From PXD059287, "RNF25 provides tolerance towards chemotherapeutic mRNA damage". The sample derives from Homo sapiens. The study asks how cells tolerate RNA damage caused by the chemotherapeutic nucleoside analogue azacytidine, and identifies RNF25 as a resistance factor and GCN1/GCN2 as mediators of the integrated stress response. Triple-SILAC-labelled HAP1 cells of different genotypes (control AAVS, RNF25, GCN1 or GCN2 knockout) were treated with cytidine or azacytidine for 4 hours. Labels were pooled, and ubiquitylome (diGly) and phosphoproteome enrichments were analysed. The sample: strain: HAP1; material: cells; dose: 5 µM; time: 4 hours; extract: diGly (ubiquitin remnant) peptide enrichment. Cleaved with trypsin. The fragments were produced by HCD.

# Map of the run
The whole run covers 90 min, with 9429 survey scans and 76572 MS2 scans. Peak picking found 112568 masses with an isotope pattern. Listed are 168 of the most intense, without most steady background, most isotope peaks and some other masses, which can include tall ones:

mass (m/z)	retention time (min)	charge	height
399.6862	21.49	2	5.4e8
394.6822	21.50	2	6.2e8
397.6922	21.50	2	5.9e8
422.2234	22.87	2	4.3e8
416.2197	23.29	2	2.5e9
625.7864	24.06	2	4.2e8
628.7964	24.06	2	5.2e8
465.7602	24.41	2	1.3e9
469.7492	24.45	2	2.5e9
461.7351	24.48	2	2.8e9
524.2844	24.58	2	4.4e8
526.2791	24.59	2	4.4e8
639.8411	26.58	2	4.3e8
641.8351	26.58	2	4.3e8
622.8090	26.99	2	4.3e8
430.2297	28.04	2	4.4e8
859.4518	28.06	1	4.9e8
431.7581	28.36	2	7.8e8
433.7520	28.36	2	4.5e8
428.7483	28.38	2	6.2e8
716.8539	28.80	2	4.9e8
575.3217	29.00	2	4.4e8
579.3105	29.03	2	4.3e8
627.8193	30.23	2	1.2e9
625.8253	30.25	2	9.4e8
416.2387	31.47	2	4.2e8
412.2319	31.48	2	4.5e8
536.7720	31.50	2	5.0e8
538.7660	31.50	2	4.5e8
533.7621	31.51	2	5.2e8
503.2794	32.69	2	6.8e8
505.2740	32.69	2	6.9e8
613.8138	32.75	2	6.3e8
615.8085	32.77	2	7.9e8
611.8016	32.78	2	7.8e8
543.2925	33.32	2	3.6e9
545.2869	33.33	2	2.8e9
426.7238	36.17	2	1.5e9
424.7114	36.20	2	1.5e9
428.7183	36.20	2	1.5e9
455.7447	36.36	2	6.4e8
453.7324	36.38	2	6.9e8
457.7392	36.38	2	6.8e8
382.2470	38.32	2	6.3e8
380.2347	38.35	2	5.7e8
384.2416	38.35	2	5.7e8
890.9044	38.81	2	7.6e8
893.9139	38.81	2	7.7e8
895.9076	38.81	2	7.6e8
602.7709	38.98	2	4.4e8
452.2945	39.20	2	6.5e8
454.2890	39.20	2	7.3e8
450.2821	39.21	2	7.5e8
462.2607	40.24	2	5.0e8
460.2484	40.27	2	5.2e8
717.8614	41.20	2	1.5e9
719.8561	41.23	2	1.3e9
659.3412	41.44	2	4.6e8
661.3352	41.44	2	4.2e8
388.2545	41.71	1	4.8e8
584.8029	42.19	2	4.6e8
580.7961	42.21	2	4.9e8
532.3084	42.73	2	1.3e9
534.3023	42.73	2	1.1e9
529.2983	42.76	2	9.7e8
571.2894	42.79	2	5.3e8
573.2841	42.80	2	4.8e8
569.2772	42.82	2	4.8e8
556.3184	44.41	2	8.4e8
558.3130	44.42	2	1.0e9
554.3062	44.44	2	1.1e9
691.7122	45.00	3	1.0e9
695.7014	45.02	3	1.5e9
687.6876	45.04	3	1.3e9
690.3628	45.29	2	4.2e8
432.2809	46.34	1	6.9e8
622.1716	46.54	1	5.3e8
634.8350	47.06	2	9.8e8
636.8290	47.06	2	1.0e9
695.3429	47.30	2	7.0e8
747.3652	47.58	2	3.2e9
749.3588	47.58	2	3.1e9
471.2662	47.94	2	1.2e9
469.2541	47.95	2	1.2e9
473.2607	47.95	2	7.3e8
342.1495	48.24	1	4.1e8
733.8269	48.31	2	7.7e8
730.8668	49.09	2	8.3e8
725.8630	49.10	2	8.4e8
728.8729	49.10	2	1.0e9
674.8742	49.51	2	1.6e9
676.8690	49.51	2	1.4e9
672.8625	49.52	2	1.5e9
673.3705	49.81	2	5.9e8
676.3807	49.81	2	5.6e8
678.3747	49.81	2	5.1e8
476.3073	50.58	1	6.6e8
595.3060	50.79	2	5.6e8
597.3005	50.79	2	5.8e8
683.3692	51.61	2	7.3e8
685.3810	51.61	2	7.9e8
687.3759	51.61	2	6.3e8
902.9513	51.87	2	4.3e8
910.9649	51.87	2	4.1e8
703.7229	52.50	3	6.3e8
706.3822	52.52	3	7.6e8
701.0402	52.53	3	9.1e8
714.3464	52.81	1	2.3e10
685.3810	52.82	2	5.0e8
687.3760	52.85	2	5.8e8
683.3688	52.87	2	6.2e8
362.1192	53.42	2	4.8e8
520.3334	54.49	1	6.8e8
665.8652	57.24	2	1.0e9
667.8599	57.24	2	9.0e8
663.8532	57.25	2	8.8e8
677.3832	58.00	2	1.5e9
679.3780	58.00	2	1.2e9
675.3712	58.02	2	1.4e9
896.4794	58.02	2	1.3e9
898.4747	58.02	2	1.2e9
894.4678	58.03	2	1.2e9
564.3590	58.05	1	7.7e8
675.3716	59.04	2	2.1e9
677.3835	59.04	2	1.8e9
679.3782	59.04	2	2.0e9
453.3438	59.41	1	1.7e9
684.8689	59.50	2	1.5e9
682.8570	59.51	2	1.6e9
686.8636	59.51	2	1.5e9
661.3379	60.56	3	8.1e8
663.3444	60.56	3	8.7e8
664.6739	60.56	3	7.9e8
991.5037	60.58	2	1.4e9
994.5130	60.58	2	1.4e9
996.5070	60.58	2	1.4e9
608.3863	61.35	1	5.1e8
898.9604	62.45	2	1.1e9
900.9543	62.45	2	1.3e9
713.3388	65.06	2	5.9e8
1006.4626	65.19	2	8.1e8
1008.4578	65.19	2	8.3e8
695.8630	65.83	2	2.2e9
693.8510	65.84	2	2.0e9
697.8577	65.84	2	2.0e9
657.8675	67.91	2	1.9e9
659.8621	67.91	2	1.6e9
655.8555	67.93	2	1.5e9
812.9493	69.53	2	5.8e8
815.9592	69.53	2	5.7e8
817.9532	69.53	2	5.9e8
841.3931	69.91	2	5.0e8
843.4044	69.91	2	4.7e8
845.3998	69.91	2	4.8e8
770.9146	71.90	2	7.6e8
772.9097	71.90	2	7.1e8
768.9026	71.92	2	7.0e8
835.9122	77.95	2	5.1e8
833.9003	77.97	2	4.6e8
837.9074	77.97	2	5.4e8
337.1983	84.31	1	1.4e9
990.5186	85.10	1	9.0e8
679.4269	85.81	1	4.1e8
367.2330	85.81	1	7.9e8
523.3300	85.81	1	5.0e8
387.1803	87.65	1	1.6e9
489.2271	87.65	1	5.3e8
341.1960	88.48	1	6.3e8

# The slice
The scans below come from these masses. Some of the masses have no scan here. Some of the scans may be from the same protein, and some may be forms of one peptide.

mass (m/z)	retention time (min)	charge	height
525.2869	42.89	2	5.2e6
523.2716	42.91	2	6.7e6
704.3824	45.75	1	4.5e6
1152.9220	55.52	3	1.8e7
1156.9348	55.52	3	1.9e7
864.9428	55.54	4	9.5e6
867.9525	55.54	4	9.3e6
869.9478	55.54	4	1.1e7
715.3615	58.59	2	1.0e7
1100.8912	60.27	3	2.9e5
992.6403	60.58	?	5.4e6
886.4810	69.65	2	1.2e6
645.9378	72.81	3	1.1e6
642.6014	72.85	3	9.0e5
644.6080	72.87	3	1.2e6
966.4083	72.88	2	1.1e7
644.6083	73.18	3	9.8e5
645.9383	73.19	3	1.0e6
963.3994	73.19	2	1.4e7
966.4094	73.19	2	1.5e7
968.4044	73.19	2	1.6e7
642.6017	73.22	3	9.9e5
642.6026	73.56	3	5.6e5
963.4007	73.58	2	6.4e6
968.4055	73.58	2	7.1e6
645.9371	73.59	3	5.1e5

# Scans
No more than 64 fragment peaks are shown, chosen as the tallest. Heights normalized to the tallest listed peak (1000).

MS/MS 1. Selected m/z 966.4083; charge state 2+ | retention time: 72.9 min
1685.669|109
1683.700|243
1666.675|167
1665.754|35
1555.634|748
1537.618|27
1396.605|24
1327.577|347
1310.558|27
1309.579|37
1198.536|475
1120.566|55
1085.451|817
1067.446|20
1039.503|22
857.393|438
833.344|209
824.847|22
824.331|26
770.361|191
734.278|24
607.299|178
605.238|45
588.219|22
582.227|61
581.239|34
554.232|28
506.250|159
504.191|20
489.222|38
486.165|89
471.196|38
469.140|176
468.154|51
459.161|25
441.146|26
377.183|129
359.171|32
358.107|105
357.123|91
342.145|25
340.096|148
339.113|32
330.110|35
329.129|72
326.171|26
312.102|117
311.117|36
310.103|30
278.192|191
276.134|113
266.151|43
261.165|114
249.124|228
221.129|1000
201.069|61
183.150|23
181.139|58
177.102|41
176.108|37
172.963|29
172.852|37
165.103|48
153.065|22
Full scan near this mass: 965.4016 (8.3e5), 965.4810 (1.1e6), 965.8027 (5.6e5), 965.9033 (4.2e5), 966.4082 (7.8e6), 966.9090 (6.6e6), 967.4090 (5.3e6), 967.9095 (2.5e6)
Peak annotations: 221.129 = a2; 1085.451 = y7; 1555.634 = y10; 1198.536 = y8; 857.393 = y6; 1327.577 = y9; 1683.700 = y11; 249.124 = b2; 833.344 = y11-H2O^2+; 770.361 = y5; 278.192 = y2; 607.299 = y4; 1666.675 = y11-NH3; 506.250 = y3; 340.096 = internal C[+125.0477]E-H2O; 377.183 = b3; 312.102 = internal TC[+125.0477]-H2O; 261.165 = y2-NH3; 276.134 = internal FQ; 358.107 = internal C[+125.0477]E; 357.123 = internal QC[+125.0477]; 486.165 = internal QC[+125.0477]E; 329.129 = internal QC[+125.0477]-CO; 181.139 = y1; 468.154 = internal QC[+125.0477]E-H2O; 605.238 = b4; 489.222 = y3-NH3; 330.110 = internal TC[+125.0477]; 359.171 = b3-H2O; 1537.618 = y10-H2O; 1310.558 = y9-NH3; 734.278 = b5; 588.219 = b4-NH3; 504.191 = internal FQC[+125.0477]; 1067.446 = y7-H2O
Proposed peptide: TFQC[+125.0477]ELC[+125.0477]SYTC[+125.0477]PR[+6.0201], very likely

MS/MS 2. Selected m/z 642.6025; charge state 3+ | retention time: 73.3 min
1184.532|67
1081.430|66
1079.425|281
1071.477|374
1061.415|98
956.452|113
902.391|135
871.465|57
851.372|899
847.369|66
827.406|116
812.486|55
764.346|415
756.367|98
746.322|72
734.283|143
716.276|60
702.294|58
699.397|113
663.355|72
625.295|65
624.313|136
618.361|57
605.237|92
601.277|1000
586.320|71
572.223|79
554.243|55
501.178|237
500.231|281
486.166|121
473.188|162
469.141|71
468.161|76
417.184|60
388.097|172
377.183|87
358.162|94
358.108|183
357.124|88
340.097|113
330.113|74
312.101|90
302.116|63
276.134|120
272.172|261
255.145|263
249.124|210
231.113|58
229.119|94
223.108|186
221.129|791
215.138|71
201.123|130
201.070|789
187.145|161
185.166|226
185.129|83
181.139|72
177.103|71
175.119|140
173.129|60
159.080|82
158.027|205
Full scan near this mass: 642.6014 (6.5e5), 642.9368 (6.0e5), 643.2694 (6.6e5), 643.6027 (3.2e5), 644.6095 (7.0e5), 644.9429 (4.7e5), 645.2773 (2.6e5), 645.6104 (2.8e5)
Compared with scan 1, this peptide measures about 6.02 Da lighter. The peaks in common include that scan's b2, b3, b4 and b5. Moved by the same mass: that scan's y1 to 175.119, y2 to 272.172, y3 to 500.231, y4 to 601.277, y5 to 764.346.
Peak annotations: 601.277 = y4; 851.372 = y6; 221.129 = a2; 764.346 = y5; 500.231 = y3; 1079.425 = y7; 255.145 = y2-NH3; 272.172 = y2; 249.124 = b2; 358.108 = internal C[+125.0477]E; 734.283 = b5; 175.119 = y1; 486.166 = internal QC[+125.0477]E; 276.134 = internal FQ; 340.097 = internal C[+125.0477]E-H2O; 1061.415 = y7-H2O; 605.237 = b4; 312.101 = internal TC[+125.0477]-H2O; 357.124 = internal QC[+125.0477]; 377.183 = b3; 330.113 = internal TC[+125.0477]; 746.322 = y5-H2O; 847.369 = b6; 302.116 = internal TC[+125.0477]-CO; 417.184 = y6-H2O^2+; 716.276 = b5-H2O; 231.113 = b2-H2O
Proposed peptide: TFQC[+125.0477]ELC[+125.0477]SYTC[+125.0477]PR, very likely

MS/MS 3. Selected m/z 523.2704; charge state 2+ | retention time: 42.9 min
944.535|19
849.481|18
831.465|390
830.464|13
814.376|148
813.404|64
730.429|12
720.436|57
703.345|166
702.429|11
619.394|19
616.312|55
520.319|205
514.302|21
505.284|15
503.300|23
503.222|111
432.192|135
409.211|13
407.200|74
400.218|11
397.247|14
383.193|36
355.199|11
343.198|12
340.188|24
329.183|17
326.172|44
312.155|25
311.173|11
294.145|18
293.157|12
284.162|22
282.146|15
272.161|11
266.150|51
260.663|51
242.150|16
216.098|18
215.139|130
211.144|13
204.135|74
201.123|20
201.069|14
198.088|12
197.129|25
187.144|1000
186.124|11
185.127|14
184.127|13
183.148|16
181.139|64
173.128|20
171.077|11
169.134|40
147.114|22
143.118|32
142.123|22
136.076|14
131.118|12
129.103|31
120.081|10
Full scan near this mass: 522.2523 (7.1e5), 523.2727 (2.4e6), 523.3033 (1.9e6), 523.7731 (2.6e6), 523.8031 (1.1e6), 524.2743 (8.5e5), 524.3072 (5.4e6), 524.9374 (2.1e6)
Peak annotations: 187.144 = a2; 703.345 = y6; 814.376 = y7-NH3; 432.192 = y3; 215.139 = b2; 407.200 = y7-H2O^2+; 204.135 = y2; 616.312 = y5; 326.172 = b3-NH3; 129.103 = y1-H2O; 197.129 = b2-H2O; 147.114 = y1; 173.128 = internal SL-CO; 201.123 = internal SL; 216.098 = internal QS; 329.183 = internal LQS; 242.150 = internal LQ; 185.127 = internal LA; 343.198 = b3; 198.088 = internal QS-H2O; 186.124 = y2-H2O; 272.161 = internal SLA; 400.218 = internal QSLA; 311.173 = internal LQS-H2O
Proposed peptide: TLQSLAC[+125.0477]GK, very likely

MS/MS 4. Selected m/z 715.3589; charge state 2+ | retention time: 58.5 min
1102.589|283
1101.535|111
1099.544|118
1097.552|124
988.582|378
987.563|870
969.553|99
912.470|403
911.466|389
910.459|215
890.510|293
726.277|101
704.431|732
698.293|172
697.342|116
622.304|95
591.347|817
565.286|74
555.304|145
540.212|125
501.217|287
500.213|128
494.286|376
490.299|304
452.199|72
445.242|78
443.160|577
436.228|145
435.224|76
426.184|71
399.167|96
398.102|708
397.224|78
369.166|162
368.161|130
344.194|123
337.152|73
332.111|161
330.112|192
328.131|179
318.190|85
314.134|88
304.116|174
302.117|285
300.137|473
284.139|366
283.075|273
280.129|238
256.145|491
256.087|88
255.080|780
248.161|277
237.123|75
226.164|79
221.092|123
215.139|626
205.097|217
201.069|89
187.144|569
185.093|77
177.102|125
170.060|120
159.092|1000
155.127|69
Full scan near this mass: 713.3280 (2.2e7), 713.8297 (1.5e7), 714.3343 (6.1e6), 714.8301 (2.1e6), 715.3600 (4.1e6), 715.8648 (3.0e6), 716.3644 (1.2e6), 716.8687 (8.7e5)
Peak annotations: 159.092 = imm(W); 987.563 = y7; 591.347 = y4; 704.431 = y5; 215.139 = internal LT; 443.160 = b3; 187.144 = internal LT-CO; 256.145 = internal PW-CO; 300.137 = a2; 494.286 = y7^2+; 284.139 = internal PW; 490.299 = y3; 890.510 = y6; 1102.589 = y8; 248.161 = y2; 328.131 = b2; 540.212 = b4; 344.194 = internal TK[+114.0429]; 969.553 = y7-H2O; 399.167 = internal DPW; 201.069 = a1; 397.224 = internal PWL; 445.242 = internal TK[+114.0429]T
Proposed peptide: C[+125.0477]VDPWLTK[+114.0429]TK, very likely

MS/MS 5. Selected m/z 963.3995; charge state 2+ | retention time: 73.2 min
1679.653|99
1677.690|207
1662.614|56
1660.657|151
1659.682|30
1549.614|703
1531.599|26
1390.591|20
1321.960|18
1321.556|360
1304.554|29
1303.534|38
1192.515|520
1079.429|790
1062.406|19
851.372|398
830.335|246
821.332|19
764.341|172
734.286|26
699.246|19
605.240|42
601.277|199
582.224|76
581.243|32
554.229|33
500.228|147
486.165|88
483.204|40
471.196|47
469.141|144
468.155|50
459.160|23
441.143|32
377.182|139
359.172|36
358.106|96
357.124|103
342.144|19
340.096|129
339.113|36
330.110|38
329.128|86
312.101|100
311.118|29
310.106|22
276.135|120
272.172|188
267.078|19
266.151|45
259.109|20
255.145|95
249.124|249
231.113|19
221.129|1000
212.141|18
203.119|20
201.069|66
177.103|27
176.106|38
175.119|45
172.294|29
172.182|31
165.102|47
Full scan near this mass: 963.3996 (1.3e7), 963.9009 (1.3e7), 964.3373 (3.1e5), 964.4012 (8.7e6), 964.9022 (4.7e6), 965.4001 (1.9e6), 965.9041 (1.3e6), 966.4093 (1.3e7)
The same neutral mass as scan 2, at another charge and at about the same time. Recurring here: scan 2's b5, y1, y2, y3, y4, y5, y6 and y7.
Peak annotations: 221.129 = a2; 1079.429 = y7; 1549.614 = y10; 1192.515 = y8; 851.372 = y6; 1321.556 = y9; 249.124 = b2; 830.335 = b6-NH3; 601.277 = y4; 272.172 = y2; 764.341 = y5; 1660.657 = y11-NH3; 500.228 = y3; 377.182 = b3; 340.096 = internal C[+125.0477]E-H2O; 276.135 = internal FQ; 357.124 = internal QC[+125.0477]; 312.101 = internal TC[+125.0477]-H2O; 358.106 = internal C[+125.0477]E; 255.145 = y2-NH3; 486.165 = internal QC[+125.0477]E; 329.128 = internal QC[+125.0477]-CO; 468.155 = internal QC[+125.0477]E-H2O; 175.119 = y1; 605.240 = b4; 483.204 = y3-NH3; 330.110 = internal TC[+125.0477]; 359.172 = b3-H2O; 734.286 = b5; 1531.599 = y10-H2O; 1062.406 = y7-NH3; 231.113 = b2-H2O; 699.246 = internal C[+125.0477]ELC[+125.0477]
Proposed peptide: TFQC[+125.0477]ELC[+125.0477]SYTC[+125.0477]PR, very likely

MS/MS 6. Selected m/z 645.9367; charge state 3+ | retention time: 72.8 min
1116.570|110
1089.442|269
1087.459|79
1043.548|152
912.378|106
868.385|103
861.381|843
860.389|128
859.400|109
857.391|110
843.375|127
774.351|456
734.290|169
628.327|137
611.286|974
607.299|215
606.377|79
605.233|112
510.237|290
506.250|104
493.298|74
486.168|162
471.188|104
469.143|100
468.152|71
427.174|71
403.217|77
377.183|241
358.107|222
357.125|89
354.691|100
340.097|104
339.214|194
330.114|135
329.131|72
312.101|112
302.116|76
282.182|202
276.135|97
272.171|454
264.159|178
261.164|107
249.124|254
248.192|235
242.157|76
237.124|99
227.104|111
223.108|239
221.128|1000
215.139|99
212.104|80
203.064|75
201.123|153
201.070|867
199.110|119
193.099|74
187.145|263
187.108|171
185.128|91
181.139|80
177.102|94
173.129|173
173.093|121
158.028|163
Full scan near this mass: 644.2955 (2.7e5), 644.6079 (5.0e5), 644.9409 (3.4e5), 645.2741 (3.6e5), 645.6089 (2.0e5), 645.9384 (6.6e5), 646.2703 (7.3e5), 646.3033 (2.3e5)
Relative to scan 2, the neutral mass is about 10.00 Da heavier. Recurring here: scan 2's b2, b3 and b5. Shifted by that mass: that scan's y1 to 185.128, y2 to 282.182, y3 to 510.237, y4 to 611.286, y5 to 774.351.
Peak annotations: 221.128 = a2; 611.286 = y4; 861.381 = y6; 774.351 = y5; 510.237 = y3; 1089.442 = y7; 249.124 = b2; 377.183 = b3; 358.107 = internal C[+125.0477]E; 282.182 = y2; 734.290 = b5; 486.168 = internal QC[+125.0477]E; 330.114 = internal TC[+125.0477]; 843.375 = y6-H2O; 312.101 = internal TC[+125.0477]-H2O; 340.097 = internal C[+125.0477]E-H2O; 276.135 = internal FQ; 185.128 = y1; 357.125 = internal QC[+125.0477]; 302.116 = internal TC[+125.0477]-CO; 329.131 = internal QC[+125.0477]-CO
Proposed peptide: TFQC[+125.0477]ELC[+125.0477]SYTC[+125.0477]PR[+10.0083], very likely

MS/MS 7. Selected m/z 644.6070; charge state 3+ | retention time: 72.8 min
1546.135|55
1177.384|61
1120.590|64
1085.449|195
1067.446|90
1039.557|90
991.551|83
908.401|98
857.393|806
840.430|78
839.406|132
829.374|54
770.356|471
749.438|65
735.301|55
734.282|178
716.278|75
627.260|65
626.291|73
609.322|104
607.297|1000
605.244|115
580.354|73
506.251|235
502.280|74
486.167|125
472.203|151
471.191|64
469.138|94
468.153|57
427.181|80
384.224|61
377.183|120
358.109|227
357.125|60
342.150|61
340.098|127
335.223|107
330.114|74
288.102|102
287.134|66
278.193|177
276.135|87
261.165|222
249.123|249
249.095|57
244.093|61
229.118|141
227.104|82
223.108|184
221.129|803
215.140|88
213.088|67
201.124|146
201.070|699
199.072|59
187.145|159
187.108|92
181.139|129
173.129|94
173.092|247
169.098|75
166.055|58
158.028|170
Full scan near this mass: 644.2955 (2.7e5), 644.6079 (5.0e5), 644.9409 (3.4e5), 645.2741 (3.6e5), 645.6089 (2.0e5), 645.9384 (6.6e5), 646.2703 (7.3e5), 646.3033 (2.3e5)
Same neutral mass as scan 1, in a different charge state and at about the same time. Shared peaks include scan 1's b5, y1, y2, y3, y4, y5, y6 and y7.
Peak annotations: 607.297 = y4; 857.393 = y6; 221.129 = a2; 770.356 = y5; 249.123 = b2; 506.251 = y3; 358.109 = internal C[+125.0477]E; 261.165 = y2-NH3; 1085.449 = y7; 734.282 = b5; 278.193 = y2; 181.139 = y1; 340.098 = internal C[+125.0477]E-H2O; 486.167 = internal QC[+125.0477]E; 377.183 = b3; 605.244 = b4; 1067.446 = y7-H2O; 276.135 = internal FQ; 716.278 = b5-H2O; 330.114 = internal TC[+125.0477]; 471.191 = internal C[+125.0477]EL; 342.150 = internal LC[+125.0477]; 357.125 = internal QC[+125.0477]; 468.153 = internal QC[+125.0477]E-H2O
Proposed peptide: TFQC[+125.0477]ELC[+125.0477]SYTC[+125.0477]PR[+6.0201], very likely

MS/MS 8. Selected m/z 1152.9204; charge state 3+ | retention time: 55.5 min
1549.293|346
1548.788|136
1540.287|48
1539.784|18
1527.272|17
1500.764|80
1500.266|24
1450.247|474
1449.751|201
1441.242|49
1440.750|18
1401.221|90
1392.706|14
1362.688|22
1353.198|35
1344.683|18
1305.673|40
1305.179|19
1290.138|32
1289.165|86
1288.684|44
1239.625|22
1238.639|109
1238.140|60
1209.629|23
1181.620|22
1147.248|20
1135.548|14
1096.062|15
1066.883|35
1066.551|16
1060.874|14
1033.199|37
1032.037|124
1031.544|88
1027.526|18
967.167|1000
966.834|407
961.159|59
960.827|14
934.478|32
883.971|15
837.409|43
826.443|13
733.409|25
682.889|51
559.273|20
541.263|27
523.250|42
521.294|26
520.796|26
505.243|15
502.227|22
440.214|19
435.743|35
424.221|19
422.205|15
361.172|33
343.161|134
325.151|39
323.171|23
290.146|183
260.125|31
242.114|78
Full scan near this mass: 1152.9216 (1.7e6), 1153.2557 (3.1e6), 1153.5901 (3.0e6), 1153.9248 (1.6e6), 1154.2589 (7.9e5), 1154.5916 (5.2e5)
Peak annotations: 1450.247 = y28^2+ isotope; 1549.293 = y30^2+ isotope; 1449.751 = y28^2+; 290.146 = y2; 1548.788 = y30^2+; 343.161 = b4-H2O; 1032.037 = y19^2+ isotope; 1238.639 = y24^2+ isotope; 1401.221 = y27^2+; 1031.544 = y19^2+; 1500.764 = y29^2+ isotope; 242.114 = b3-H2O; 1238.140 = y24^2+; 682.889 = y12^2+; 1441.242 = y28-NH3^2+; 1540.287 = y30-NH3^2+; 435.743 = y7^2+; 1066.883 = y31^3+ isotope; 361.172 = b4; 260.125 = b3; 541.263 = b6-H2O; 521.294 = y9^2+ isotope; 520.796 = y9^2+; 733.409 = y13^2+; 1500.266 = y29^2+; 323.171 = internal PPQ; 1209.629 = y23^2+; 502.227 = y4; 559.273 = b6; 1147.248 = parent-NH3^3+; 424.221 = internal TPPQ; 440.214 = b5-H2O; 1440.750 = y28-H2O^2+; 1539.784 = y30-H2O^2+; 1066.551 = y31^3+; 1096.062 = y20^2+; 1392.706 = y27-NH3^2+; 1135.548 = b13-H2O; 826.443 = y15^2+
Proposed peptide: TASTPTPPQTGGGLEPQANGETPQVAVIVRPDDR, very likely

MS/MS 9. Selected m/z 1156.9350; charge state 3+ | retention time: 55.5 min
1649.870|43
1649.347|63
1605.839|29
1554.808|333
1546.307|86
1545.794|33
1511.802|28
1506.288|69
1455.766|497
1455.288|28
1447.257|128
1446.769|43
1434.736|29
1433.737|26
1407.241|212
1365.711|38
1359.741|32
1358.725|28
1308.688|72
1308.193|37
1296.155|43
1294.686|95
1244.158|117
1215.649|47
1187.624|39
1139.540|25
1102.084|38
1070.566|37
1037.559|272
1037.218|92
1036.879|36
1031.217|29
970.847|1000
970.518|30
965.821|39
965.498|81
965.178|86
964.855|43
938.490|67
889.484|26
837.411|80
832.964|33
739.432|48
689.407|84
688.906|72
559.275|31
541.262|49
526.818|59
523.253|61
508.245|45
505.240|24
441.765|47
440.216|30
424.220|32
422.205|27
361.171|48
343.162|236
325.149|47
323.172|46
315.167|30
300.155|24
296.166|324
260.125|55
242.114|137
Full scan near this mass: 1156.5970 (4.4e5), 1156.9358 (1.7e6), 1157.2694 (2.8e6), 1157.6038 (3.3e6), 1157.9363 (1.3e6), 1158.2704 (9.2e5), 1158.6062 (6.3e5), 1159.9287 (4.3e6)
Relative to scan 8, this peptide measures about 12.04 Da heavier. Recurring here: scan 8's b3, b4 and b6. Moved by the same mass, divided by the ion's charge: scan 8's y7^2+ to 441.765, y9^2+ to 526.818, y12^2+ to 688.906, y13^2+ to 739.432, y19^2+ to 1037.559.
Peak annotations: 1455.766 = y28^2+; 1554.808 = y30^2+; 296.166 = y2; 1037.559 = y19^2+; 343.162 = b4-H2O; 1407.241 = y27^2+; 242.114 = b3-H2O; 1447.257 = y28-NH3^2+; 1244.158 = y24^2+; 1294.686 = y25^2+; 1546.307 = y30-NH3^2+; 689.407 = y12^2+ isotope; 688.906 = y12^2+; 1506.288 = y29^2+; 526.818 = y9^2+; 260.125 = b3; 541.262 = b6-H2O; 361.171 = b4; 739.432 = y13^2+; 1215.649 = y23^2+; 441.765 = y7^2+; 323.172 = internal PPQ; 508.245 = y4; 1446.769 = y28-H2O^2+; 1102.084 = y20^2+; 1070.566 = y31^3+; 1545.794 = y30-H2O^2+; 424.220 = internal TPPQ; 559.275 = b6; 440.216 = b5-H2O; 1358.725 = y26^2+; 889.484 = y16^2+; 300.155 = internal TPT
Proposed peptide: TASTPTPPQTGGGLEPQANGETPQVAVIVR(+6)PDDR(+6), near certain

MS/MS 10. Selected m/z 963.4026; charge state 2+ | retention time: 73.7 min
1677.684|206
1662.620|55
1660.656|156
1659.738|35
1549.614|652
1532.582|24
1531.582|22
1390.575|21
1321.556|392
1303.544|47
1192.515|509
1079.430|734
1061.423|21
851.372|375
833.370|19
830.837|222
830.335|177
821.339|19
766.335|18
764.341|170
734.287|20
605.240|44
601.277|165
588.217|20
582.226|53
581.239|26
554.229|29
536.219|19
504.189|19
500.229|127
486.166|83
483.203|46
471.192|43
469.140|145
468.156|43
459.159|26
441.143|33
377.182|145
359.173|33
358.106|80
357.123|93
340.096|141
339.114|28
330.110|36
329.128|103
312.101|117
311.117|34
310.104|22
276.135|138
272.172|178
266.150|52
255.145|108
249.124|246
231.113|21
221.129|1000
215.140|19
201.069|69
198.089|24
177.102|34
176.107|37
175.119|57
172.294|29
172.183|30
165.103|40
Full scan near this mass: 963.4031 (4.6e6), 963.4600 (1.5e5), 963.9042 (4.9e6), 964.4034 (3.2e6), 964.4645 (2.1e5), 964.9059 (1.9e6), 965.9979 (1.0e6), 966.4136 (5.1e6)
Same neutral mass as scan 2, at another charge and at about the same time. Recurring here: scan 2's b5, y1, y2, y3, y4, y5, y6 and y7.
Peak annotations: 221.129 = a2; 1079.430 = y7; 1549.614 = y10; 1192.515 = y8; 1321.556 = y9; 851.372 = y6; 249.124 = b2; 1677.684 = y11; 272.172 = y2; 830.335 = b6-NH3; 764.341 = y5; 601.277 = y4; 1660.656 = y11-NH3; 377.182 = b3; 340.096 = internal C[+125.0477]E-H2O; 276.135 = internal FQ; 500.229 = y3; 312.101 = internal TC[+125.0477]-H2O; 255.145 = y2-NH3; 329.128 = internal QC[+125.0477]-CO; 357.123 = internal QC[+125.0477]; 486.166 = internal QC[+125.0477]E; 358.106 = internal C[+125.0477]E; 175.119 = y1; 1303.544 = y9-H2O; 483.203 = y3-NH3; 605.240 = b4; 471.192 = internal C[+125.0477]EL; 468.156 = internal QC[+125.0477]E-H2O; 330.110 = internal TC[+125.0477]; 359.173 = b3-H2O; 1532.582 = y10-NH3; 1061.423 = y7-H2O; 231.113 = b2-H2O; 588.217 = b4-NH3; 734.287 = b5; 833.370 = y6-H2O; 504.189 = internal FQC[+125.0477]
Proposed peptide: TFQC[+125.0477]ELC[+125.0477]SYTC[+125.0477]PR, very likely

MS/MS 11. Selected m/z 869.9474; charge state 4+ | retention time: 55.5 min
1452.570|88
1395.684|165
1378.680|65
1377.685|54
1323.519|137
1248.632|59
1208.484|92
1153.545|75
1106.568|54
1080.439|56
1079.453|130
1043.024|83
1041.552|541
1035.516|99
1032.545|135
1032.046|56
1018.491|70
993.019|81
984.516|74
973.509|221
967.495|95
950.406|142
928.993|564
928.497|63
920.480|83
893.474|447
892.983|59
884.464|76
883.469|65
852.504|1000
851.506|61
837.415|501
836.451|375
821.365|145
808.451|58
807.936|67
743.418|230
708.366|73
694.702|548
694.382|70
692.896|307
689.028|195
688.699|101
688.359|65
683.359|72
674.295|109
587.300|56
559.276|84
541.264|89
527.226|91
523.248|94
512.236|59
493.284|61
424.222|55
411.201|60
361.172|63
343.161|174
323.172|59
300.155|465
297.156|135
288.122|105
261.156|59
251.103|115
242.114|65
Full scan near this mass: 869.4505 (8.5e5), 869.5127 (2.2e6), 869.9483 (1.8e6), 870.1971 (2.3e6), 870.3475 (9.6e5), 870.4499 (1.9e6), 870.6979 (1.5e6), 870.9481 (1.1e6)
Against scan 8, the neutral mass is about 20.02 Da heavier. Shared peaks include that scan's b4 and b6. Shifted by that mass, divided by the ion's charge: scan 8's y12^2+ to 692.896, y13^2+ to 743.418, y15^2+ to 836.451, y19^2+ to 1041.552.
Peak annotations: 928.993 = y17^2+; 694.702 = y19^3+; 1041.552 = y19^2+; 300.155 = y2; 893.474 = y16^2+; 836.451 = y15^2+; 692.896 = y12^2+; 743.418 = y13^2+; 973.509 = y28^3+; 343.161 = b4-H2O; 1395.684 = b15; 297.156 = internal PQA; 1032.545 = y19-H2O^2+; 288.122 = internal GET; 541.264 = b6-H2O; 559.276 = b6; 920.480 = y17-NH3^2+; 993.019 = y18^2+; 884.464 = y16-H2O^2+; 1153.545 = b13; 984.516 = y18-NH3^2+; 807.936 = y14^2+; 242.114 = b3-H2O; 1378.680 = b15-H2O isotope; 361.172 = b4; 411.201 = internal PQAN; 1248.632 = b14-H2O; 323.172 = internal PPQ; 512.236 = y4; 424.222 = internal TPPQ; 1377.685 = b15-H2O
Proposed peptide: TASTPTPPQTGGGLEPQANGETPQVAVIVR(+10)PDDR(+10), very likely

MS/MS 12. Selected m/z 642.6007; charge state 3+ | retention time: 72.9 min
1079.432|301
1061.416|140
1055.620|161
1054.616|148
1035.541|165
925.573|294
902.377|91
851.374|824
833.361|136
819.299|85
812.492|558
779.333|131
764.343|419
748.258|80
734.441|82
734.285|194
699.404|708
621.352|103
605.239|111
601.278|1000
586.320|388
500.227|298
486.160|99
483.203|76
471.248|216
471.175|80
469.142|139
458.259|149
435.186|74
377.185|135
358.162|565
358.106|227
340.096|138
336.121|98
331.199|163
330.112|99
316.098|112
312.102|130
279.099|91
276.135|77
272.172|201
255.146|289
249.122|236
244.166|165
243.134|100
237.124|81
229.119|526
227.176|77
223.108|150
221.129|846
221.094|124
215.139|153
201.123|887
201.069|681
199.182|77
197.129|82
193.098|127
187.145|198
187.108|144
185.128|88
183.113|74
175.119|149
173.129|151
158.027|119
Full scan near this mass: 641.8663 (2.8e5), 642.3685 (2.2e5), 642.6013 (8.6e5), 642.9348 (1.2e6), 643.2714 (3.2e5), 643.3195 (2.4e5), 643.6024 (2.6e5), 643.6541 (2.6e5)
The same neutral mass as scan 5, in a different charge state and at about the same time. Shared peaks include that scan's b5, y1, y2, y3, y4, y5, y6 and y7.
Peak annotations: 601.278 = y4; 221.129 = a2; 851.374 = y6; 764.343 = y5; 1079.432 = y7; 500.227 = y3; 255.146 = y2-NH3; 249.122 = b2; 272.172 = y2; 734.285 = b5; 175.119 = y1; 1061.416 = y7-H2O; 833.361 = y6-H2O; 377.185 = b3; 605.239 = b4; 483.203 = y3-NH3
Proposed peptide: TFQC[+125.0477]ELC[+125.0477]SYTC[+125.0477]PR, very likely

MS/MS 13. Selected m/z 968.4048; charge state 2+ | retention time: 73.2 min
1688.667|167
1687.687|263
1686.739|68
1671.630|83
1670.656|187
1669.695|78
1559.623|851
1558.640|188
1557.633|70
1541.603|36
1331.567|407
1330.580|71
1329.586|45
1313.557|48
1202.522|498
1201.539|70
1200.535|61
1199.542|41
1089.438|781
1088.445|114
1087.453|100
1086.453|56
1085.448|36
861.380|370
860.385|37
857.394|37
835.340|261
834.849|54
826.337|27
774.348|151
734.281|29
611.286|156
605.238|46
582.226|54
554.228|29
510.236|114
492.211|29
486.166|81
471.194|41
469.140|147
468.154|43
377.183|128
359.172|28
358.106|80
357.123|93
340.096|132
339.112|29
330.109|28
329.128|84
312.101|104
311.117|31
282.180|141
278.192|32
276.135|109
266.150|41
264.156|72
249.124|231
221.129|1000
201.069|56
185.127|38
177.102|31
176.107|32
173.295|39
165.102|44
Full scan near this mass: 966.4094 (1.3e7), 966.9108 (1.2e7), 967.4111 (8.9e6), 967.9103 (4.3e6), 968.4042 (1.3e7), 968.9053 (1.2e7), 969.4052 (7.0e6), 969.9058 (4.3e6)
The same neutral mass as scan 6, in a different charge state and at about the same time. The peaks in common include that scan's b5, y1, y2, y3, y4, y5, y6 and y7.
Peak annotations: 221.129 = a2; 1559.623 = y10; 1089.438 = y7; 1202.522 = y8; 1331.567 = y9; 861.380 = y6; 1687.687 = y11; 835.340 = y11-H2O^2+; 249.124 = b2; 1670.656 = y11-NH3; 611.286 = y4; 774.348 = y5; 282.180 = y2; 340.096 = internal C[+125.0477]E-H2O; 377.183 = b3; 510.236 = y3; 276.135 = internal FQ; 357.123 = internal QC[+125.0477]; 329.128 = internal QC[+125.0477]-CO; 486.166 = internal QC[+125.0477]E; 358.106 = internal C[+125.0477]E; 1313.557 = y9-H2O; 605.238 = b4; 468.154 = internal QC[+125.0477]E-H2O; 471.194 = internal C[+125.0477]EL; 185.127 = y1; 1541.603 = y10-H2O; 734.281 = b5; 359.172 = b3-H2O
Proposed peptide: TFQC[+125.0477]ELC[+125.0477]SYTC[+125.0477]PR[+10.0083], very likely

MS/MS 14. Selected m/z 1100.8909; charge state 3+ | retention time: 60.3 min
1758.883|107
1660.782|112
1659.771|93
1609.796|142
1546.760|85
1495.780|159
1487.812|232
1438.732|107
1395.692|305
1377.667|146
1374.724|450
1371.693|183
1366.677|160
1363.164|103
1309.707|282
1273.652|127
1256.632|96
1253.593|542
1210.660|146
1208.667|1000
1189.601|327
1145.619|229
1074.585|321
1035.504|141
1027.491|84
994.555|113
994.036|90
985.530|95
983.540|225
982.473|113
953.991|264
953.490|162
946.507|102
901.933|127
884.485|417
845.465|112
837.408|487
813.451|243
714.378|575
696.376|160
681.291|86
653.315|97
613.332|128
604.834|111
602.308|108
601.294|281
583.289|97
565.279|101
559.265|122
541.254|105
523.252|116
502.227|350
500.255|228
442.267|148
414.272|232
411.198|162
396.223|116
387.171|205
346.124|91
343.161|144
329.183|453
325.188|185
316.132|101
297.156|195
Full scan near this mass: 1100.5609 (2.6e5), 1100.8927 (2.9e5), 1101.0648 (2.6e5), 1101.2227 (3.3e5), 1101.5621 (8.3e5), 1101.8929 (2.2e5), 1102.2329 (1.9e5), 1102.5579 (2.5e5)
Against scan 8, the neutral mass is about 156.09 Da lighter. Recurring here: scan 8's b6. Moved by the same mass, divided by the ion's charge: scan 8's y12^2+ to 604.834 (y11^2+ here), y19^2+ to 953.490 (y18^2+ here), y28^2+ to 1371.693 (y27^2+ here).
Peak annotations: 1208.667 = y11; 714.378 = y6; 884.485 = y8; 502.227 = y4; 1395.692 = b15; 1309.707 = y12; 601.294 = y5; 953.991 = y18^2+ isotope; 813.451 = y7; 983.540 = y9; 297.156 = internal PQA; 325.188 = internal PQV; 1371.693 = y27^2+; 953.490 = y18^2+; 411.198 = internal PQAN; 696.376 = y6-H2O; 1495.780 = y14; 1377.667 = b15-H2O; 343.161 = b4-H2O; 1609.796 = y15; 559.265 = b6; 396.223 = internal PQVA; 982.473 = b10; 604.834 = y11^2+; 1438.732 = y13; 541.254 = b6-H2O; 1363.164 = y27-NH3^2+; 583.289 = y5-H2O; 346.124 = y3
Proposed peptide: TASTPTPPQTGGGLEPQANGETPQVAVIVRPDD, very likely

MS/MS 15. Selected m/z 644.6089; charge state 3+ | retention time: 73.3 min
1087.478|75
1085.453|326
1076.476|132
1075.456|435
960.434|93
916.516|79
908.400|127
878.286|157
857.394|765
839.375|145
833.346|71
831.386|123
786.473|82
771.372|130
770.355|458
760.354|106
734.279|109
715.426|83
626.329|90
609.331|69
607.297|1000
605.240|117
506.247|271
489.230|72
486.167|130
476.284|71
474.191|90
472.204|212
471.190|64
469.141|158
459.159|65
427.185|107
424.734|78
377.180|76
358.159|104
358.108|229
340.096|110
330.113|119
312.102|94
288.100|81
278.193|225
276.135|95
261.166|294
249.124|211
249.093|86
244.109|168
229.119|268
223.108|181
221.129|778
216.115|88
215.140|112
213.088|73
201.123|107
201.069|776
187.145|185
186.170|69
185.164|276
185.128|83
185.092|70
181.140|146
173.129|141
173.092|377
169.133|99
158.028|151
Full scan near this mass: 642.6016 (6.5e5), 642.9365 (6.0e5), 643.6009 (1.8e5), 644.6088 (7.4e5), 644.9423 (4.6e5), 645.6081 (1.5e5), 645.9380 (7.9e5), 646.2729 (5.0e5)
The same neutral mass as scan 1, at another charge and at about the same time. Recurring here: scan 1's b5, y1, y2, y3, y4, y5, y6 and y7.
Peak annotations: 607.297 = y4; 221.129 = a2; 857.394 = y6; 770.355 = y5; 1085.453 = y7; 261.166 = y2-NH3; 506.247 = y3; 358.108 = internal C[+125.0477]E; 278.193 = y2; 249.124 = b2; 181.140 = y1; 839.375 = y6-H2O; 486.167 = internal QC[+125.0477]E; 330.113 = internal TC[+125.0477]; 605.240 = b4; 340.096 = internal C[+125.0477]E-H2O; 734.279 = b5; 276.135 = internal FQ; 312.102 = internal TC[+125.0477]-H2O; 377.180 = b3; 489.230 = y3-NH3; 833.346 = y11-H2O^2+; 471.190 = internal C[+125.0477]EL
Proposed peptide: TFQC[+125.0477]ELC[+125.0477]SYTC[+125.0477]PR[+6.0201], very likely

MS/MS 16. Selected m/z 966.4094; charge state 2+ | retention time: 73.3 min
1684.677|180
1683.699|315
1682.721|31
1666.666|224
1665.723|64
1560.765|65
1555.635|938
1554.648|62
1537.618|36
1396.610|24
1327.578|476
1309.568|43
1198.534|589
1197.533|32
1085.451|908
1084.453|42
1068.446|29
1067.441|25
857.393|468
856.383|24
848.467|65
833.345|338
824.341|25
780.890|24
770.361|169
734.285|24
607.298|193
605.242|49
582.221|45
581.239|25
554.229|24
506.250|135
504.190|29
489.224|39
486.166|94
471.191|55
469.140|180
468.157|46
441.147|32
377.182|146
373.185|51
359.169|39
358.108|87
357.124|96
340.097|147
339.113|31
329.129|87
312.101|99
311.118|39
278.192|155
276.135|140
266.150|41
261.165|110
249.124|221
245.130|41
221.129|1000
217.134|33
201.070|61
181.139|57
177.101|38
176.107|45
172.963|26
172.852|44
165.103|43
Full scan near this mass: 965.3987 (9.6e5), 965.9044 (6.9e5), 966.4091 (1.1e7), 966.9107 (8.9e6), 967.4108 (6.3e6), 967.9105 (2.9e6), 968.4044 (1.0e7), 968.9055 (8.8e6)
Same neutral mass as scan 15, in a different charge state and at about the same time. The peaks in common include scan 15's b5, y1, y2, y3, y4, y5, y6 and y7.
Peak annotations: 221.129 = a2; 1555.635 = y10; 1085.451 = y7; 1198.534 = y8; 1327.578 = y9; 857.393 = y6; 833.345 = y11-H2O^2+; 1683.699 = y11; 1666.666 = y11-NH3; 249.124 = b2; 607.298 = y4; 770.361 = y5; 278.192 = y2; 340.097 = internal C[+125.0477]E-H2O; 377.182 = b3; 276.135 = internal FQ; 506.250 = y3; 261.165 = y2-NH3; 357.124 = internal QC[+125.0477]; 486.166 = internal QC[+125.0477]E; 358.108 = internal C[+125.0477]E; 329.129 = internal QC[+125.0477]-CO; 181.139 = y1; 471.191 = internal C[+125.0477]EL; 605.242 = b4; 468.157 = internal QC[+125.0477]E-H2O; 1309.568 = y9-H2O; 489.224 = y3-NH3; 359.169 = b3-H2O; 1537.618 = y10-H2O; 1068.446 = y7-H2O isotope; 504.190 = internal FQC[+125.0477]; 1067.441 = y7-H2O; 734.285 = b5
Proposed peptide: TFQC[+125.0477]ELC[+125.0477]SYTC[+125.0477]PR[+6.0201], very likely

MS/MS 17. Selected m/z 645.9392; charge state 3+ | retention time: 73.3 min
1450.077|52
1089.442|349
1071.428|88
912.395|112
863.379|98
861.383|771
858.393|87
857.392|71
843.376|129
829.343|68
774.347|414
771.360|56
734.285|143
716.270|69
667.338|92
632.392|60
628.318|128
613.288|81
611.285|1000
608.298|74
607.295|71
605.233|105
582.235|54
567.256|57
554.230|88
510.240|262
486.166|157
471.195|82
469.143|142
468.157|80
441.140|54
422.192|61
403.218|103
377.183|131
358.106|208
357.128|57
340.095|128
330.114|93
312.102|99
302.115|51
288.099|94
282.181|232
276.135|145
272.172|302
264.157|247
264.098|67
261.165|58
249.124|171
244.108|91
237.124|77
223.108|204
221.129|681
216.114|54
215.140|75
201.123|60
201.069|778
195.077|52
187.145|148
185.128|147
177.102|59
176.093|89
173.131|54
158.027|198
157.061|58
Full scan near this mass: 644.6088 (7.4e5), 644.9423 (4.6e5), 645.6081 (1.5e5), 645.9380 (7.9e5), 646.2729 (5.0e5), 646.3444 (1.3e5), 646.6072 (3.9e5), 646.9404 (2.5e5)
Same neutral mass as scan 13, at another charge and at about the same time. The peaks in common include that scan's b5, y1, y2, y3, y4, y5, y6 and y7.
Peak annotations: 611.285 = y4; 861.383 = y6; 221.129 = a2; 774.347 = y5; 1089.442 = y7; 510.240 = y3; 282.181 = y2; 358.106 = internal C[+125.0477]E; 249.124 = b2; 486.166 = internal QC[+125.0477]E; 185.128 = y1; 276.135 = internal FQ; 734.285 = b5; 377.183 = b3; 843.376 = y6-H2O; 340.095 = internal C[+125.0477]E-H2O; 605.233 = b4; 312.102 = internal TC[+125.0477]-H2O; 330.114 = internal TC[+125.0477]; 1071.428 = y7-H2O; 471.195 = internal C[+125.0477]EL; 468.157 = internal QC[+125.0477]E-H2O; 716.270 = b5-H2O; 422.192 = y6-H2O^2+; 302.115 = internal TC[+125.0477]-CO
Proposed peptide: TFQC[+125.0477]ELC[+125.0477]SYTC[+125.0477]PR[+10.0083], very likely

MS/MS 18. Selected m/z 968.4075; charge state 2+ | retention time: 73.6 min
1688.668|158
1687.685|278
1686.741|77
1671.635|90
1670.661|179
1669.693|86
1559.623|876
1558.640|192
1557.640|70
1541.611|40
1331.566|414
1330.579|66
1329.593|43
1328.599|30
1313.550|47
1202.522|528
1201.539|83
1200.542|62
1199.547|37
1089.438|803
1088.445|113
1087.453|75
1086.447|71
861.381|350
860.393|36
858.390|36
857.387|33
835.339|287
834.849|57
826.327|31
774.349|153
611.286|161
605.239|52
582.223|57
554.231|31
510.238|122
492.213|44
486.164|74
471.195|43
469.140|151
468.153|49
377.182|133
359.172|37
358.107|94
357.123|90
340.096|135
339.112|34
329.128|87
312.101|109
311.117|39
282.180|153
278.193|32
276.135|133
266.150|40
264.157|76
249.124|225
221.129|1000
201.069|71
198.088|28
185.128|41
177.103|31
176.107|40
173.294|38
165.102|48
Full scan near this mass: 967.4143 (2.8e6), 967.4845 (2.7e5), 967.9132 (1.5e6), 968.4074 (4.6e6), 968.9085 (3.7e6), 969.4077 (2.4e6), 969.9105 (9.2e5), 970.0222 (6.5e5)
The same neutral mass as scan 17, in a different charge state and at about the same time. The peaks in common include scan 17's b4, y1, y2, y3, y4, y5, y6 and y7.
Peak annotations: 221.129 = a2; 1559.623 = y10; 1089.438 = y7; 1202.522 = y8; 1331.566 = y9; 861.381 = y6; 835.339 = y11-H2O^2+; 1687.685 = y11; 249.124 = b2; 1670.661 = y11-NH3; 611.286 = y4; 774.349 = y5; 282.180 = y2; 340.096 = internal C[+125.0477]E-H2O; 377.182 = b3; 276.135 = internal FQ; 510.238 = y3; 358.107 = internal C[+125.0477]E; 357.123 = internal QC[+125.0477]; 329.128 = internal QC[+125.0477]-CO; 486.164 = internal QC[+125.0477]E; 605.239 = b4; 468.153 = internal QC[+125.0477]E-H2O; 1313.550 = y9-H2O; 471.195 = internal C[+125.0477]EL; 185.128 = y1; 1541.611 = y10-H2O; 359.172 = b3-H2O
Proposed peptide: TFQC[+125.0477]ELC[+125.0477]SYTC[+125.0477]PR[+10.0083], very likely

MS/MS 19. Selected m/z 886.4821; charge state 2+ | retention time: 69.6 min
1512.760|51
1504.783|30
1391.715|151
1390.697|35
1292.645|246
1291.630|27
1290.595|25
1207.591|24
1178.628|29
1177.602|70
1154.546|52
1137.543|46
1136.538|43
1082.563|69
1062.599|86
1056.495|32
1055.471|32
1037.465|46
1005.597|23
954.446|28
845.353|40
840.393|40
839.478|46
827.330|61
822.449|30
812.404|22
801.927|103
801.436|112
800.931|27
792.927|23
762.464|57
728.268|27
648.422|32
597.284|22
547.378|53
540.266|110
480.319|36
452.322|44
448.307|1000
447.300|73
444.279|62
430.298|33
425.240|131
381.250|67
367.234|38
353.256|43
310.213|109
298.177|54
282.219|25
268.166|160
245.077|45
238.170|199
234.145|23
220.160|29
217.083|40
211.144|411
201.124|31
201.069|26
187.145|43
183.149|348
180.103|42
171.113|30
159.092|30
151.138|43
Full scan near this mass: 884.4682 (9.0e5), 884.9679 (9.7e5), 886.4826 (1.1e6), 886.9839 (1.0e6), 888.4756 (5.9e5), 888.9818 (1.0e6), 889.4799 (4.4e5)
Peak annotations: 448.307 = y4; 211.144 = internal LP; 183.149 = internal LP-CO; 1292.645 = y12; 238.170 = y2; 268.166 = b3; 1391.715 = y13; 425.240 = internal PLVD; 801.436 = y15^2+; 540.266 = internal PLVDD; 310.213 = internal PLV; 1062.599 = y10; 381.250 = b4; 762.464 = y7; 298.177 = internal TVP; 547.378 = y5; 452.322 = a5; 151.138 = y1; 353.256 = a4; 480.319 = b5; 430.298 = y4-H2O; 648.422 = y6; 201.124 = internal TV; 171.113 = b2; 159.092 = imm(W); 1504.783 = y14; 220.160 = y2-H2O
Proposed peptide: GLPLVDDGGWNTVPISK(+4), near certain

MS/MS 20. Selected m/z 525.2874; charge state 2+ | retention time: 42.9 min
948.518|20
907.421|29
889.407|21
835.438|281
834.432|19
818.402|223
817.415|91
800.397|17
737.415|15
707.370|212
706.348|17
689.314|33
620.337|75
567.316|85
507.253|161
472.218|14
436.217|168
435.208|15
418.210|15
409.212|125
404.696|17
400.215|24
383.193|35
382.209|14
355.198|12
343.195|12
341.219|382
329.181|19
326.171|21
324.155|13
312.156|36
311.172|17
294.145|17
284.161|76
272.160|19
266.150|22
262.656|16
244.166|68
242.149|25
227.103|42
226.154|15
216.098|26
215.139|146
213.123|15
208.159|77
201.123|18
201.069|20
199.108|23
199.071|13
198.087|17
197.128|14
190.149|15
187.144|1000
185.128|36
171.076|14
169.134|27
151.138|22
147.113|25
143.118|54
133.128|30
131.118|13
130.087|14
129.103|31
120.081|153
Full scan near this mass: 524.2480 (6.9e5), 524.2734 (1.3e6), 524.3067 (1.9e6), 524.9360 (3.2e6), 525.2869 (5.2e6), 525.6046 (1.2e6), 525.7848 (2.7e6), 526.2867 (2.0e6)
Against scan 3, the neutral mass is about 4.03 Da heavier. Recurring here: that scan's b2 and b3. Shifted by that mass: that scan's y3 to 436.217, y5 to 620.337, y6 to 707.370.
Peak annotations: 187.144 = a2; 818.402 = y7-NH3; 707.370 = y6; 436.217 = y3; 507.253 = y4; 215.139 = b2; 409.212 = y7-H2O^2+; 817.415 = y7-H2O; 208.159 = y2; 620.337 = y5; 185.128 = internal LA; 133.128 = y1-H2O; 216.098 = internal QS; 242.149 = internal LQ; 151.138 = y1; 326.171 = b3-NH3; 948.518 = y8; 329.181 = internal LQS; 272.160 = internal SLA; 201.123 = internal SL; 311.172 = internal LQS-H2O; 198.087 = internal QS-H2O; 190.149 = y2-H2O; 197.128 = b2-H2O; 343.195 = b3
Proposed peptide: TLQSLAC[+125.0477]GK[+4.0251], very likely

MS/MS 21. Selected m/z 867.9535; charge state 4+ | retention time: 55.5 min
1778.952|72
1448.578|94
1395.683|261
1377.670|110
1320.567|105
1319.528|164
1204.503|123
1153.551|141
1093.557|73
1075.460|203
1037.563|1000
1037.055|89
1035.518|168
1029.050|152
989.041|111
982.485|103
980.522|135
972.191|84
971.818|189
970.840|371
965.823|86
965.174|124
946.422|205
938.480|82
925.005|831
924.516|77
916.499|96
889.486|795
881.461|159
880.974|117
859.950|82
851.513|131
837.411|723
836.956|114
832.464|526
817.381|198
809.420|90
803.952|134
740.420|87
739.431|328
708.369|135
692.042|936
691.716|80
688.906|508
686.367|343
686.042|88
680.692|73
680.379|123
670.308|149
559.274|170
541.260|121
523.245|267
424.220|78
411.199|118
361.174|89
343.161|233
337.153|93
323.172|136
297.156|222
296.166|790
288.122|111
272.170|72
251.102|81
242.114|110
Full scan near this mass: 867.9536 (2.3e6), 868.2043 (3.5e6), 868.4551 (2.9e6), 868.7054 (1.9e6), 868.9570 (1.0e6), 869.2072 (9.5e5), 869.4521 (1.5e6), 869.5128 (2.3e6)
Same neutral mass as scan 9, at another charge and at about the same time. Shared peaks include that scan's b4, b6, y2, y12^2+, y13^2+, y16^2+ and y19^2+.
Peak annotations: 1037.563 = y19^2+; 692.042 = y19^3+; 925.005 = y17^2+; 889.486 = y16^2+; 296.166 = y2; 832.464 = y15^2+; 688.906 = y12^2+; 970.840 = y28^3+; 739.431 = y13^2+; 1395.683 = b15; 343.161 = b4-H2O; 297.156 = internal PQA; 559.274 = b6; 1029.050 = y19-NH3^2+; 1153.551 = b13; 323.172 = internal PPQ; 980.522 = y18-NH3^2+; 803.952 = y14^2+; 541.260 = b6-H2O; 411.199 = y3; 880.974 = y16-NH3^2+; 288.122 = internal GET; 989.041 = y18^2+; 1377.670 = b15-H2O; 242.114 = b3-H2O; 982.485 = b10; 916.499 = y17-NH3^2+; 361.174 = b4; 424.220 = internal TPPQ; 1093.557 = y20-NH3^2+
Proposed peptide: TASTPTPPQTGGGLEPQANGETPQVAVIVR(+6)PDDR(+6), very likely

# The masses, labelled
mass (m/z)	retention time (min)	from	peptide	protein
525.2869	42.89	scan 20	TLQSLAC[+125.0477]GK[+4.0251]	CUL4A (or a close relative)
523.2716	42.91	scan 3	TLQSLAC[+125.0477]GK	CUL4A (or a close relative)
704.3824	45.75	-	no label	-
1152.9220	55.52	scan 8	TASTPTPPQTGGGLEPQANGETPQVAVIVRPDDR	EIF4G1
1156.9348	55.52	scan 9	TASTPTPPQTGGGLEPQANGETPQVAVIVR(+6)PDDR(+6)	EIF4G1
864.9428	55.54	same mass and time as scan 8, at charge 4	TASTPTPPQTGGGLEPQANGETPQVAVIVRPDDR	EIF4G1
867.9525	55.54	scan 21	TASTPTPPQTGGGLEPQANGETPQVAVIVR(+6)PDDR(+6)	EIF4G1
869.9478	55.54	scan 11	TASTPTPPQTGGGLEPQANGETPQVAVIVR(+10)PDDR(+10)	EIF4G1
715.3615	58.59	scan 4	C[+125.0477]VDPWLTK[+114.0429]TK	RNF13
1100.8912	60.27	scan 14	TASTPTPPQTGGGLEPQANGETPQVAVIVRPDD	EIF4G1
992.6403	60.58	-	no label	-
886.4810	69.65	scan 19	GLPLVDDGGWNTVPISK(+4)	EIF4G1
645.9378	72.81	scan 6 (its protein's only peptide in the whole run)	TFQC[+125.0477]ELC[+125.0477]SYTC[+125.0477]PR[+10.0083]	CTCF (rests on one peptide)
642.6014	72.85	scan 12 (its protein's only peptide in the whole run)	TFQC[+125.0477]ELC[+125.0477]SYTC[+125.0477]PR	CTCF (rests on one peptide)
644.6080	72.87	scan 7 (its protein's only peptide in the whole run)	TFQC[+125.0477]ELC[+125.0477]SYTC[+125.0477]PR[+6.0201]	CTCF (rests on one peptide)
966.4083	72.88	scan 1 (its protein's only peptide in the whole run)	TFQC[+125.0477]ELC[+125.0477]SYTC[+125.0477]PR[+6.0201]	CTCF (rests on one peptide)
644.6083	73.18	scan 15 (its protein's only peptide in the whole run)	TFQC[+125.0477]ELC[+125.0477]SYTC[+125.0477]PR[+6.0201]	CTCF (rests on one peptide)
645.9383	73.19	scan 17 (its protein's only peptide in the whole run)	TFQC[+125.0477]ELC[+125.0477]SYTC[+125.0477]PR[+10.0083]	CTCF (rests on one peptide)
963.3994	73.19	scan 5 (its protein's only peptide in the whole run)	TFQC[+125.0477]ELC[+125.0477]SYTC[+125.0477]PR	CTCF (rests on one peptide)
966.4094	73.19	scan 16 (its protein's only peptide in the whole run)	TFQC[+125.0477]ELC[+125.0477]SYTC[+125.0477]PR[+6.0201]	CTCF (rests on one peptide)
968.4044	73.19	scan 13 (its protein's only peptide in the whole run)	TFQC[+125.0477]ELC[+125.0477]SYTC[+125.0477]PR[+10.0083]	CTCF (rests on one peptide)
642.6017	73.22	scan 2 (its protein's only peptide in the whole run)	TFQC[+125.0477]ELC[+125.0477]SYTC[+125.0477]PR	CTCF (rests on one peptide)
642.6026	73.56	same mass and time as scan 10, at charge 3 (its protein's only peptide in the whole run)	TFQC[+125.0477]ELC[+125.0477]SYTC[+125.0477]PR	CTCF (rests on one peptide)
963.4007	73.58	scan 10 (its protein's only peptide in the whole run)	TFQC[+125.0477]ELC[+125.0477]SYTC[+125.0477]PR	CTCF (rests on one peptide)
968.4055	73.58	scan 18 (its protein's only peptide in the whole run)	TFQC[+125.0477]ELC[+125.0477]SYTC[+125.0477]PR[+10.0083]	CTCF (rests on one peptide)
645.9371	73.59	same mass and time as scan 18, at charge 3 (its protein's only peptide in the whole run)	TFQC[+125.0477]ELC[+125.0477]SYTC[+125.0477]PR[+10.0083]	CTCF (rests on one peptide)

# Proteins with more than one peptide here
- Scans 8, 9, 11, 14, 19 and 21: 3 peptides of Eukaryotic translation initiation factor 4 gamma 1 (EIF4G1, Q04637). These scans cover residues 202-235 and 1043-1059 of its 1599 residues.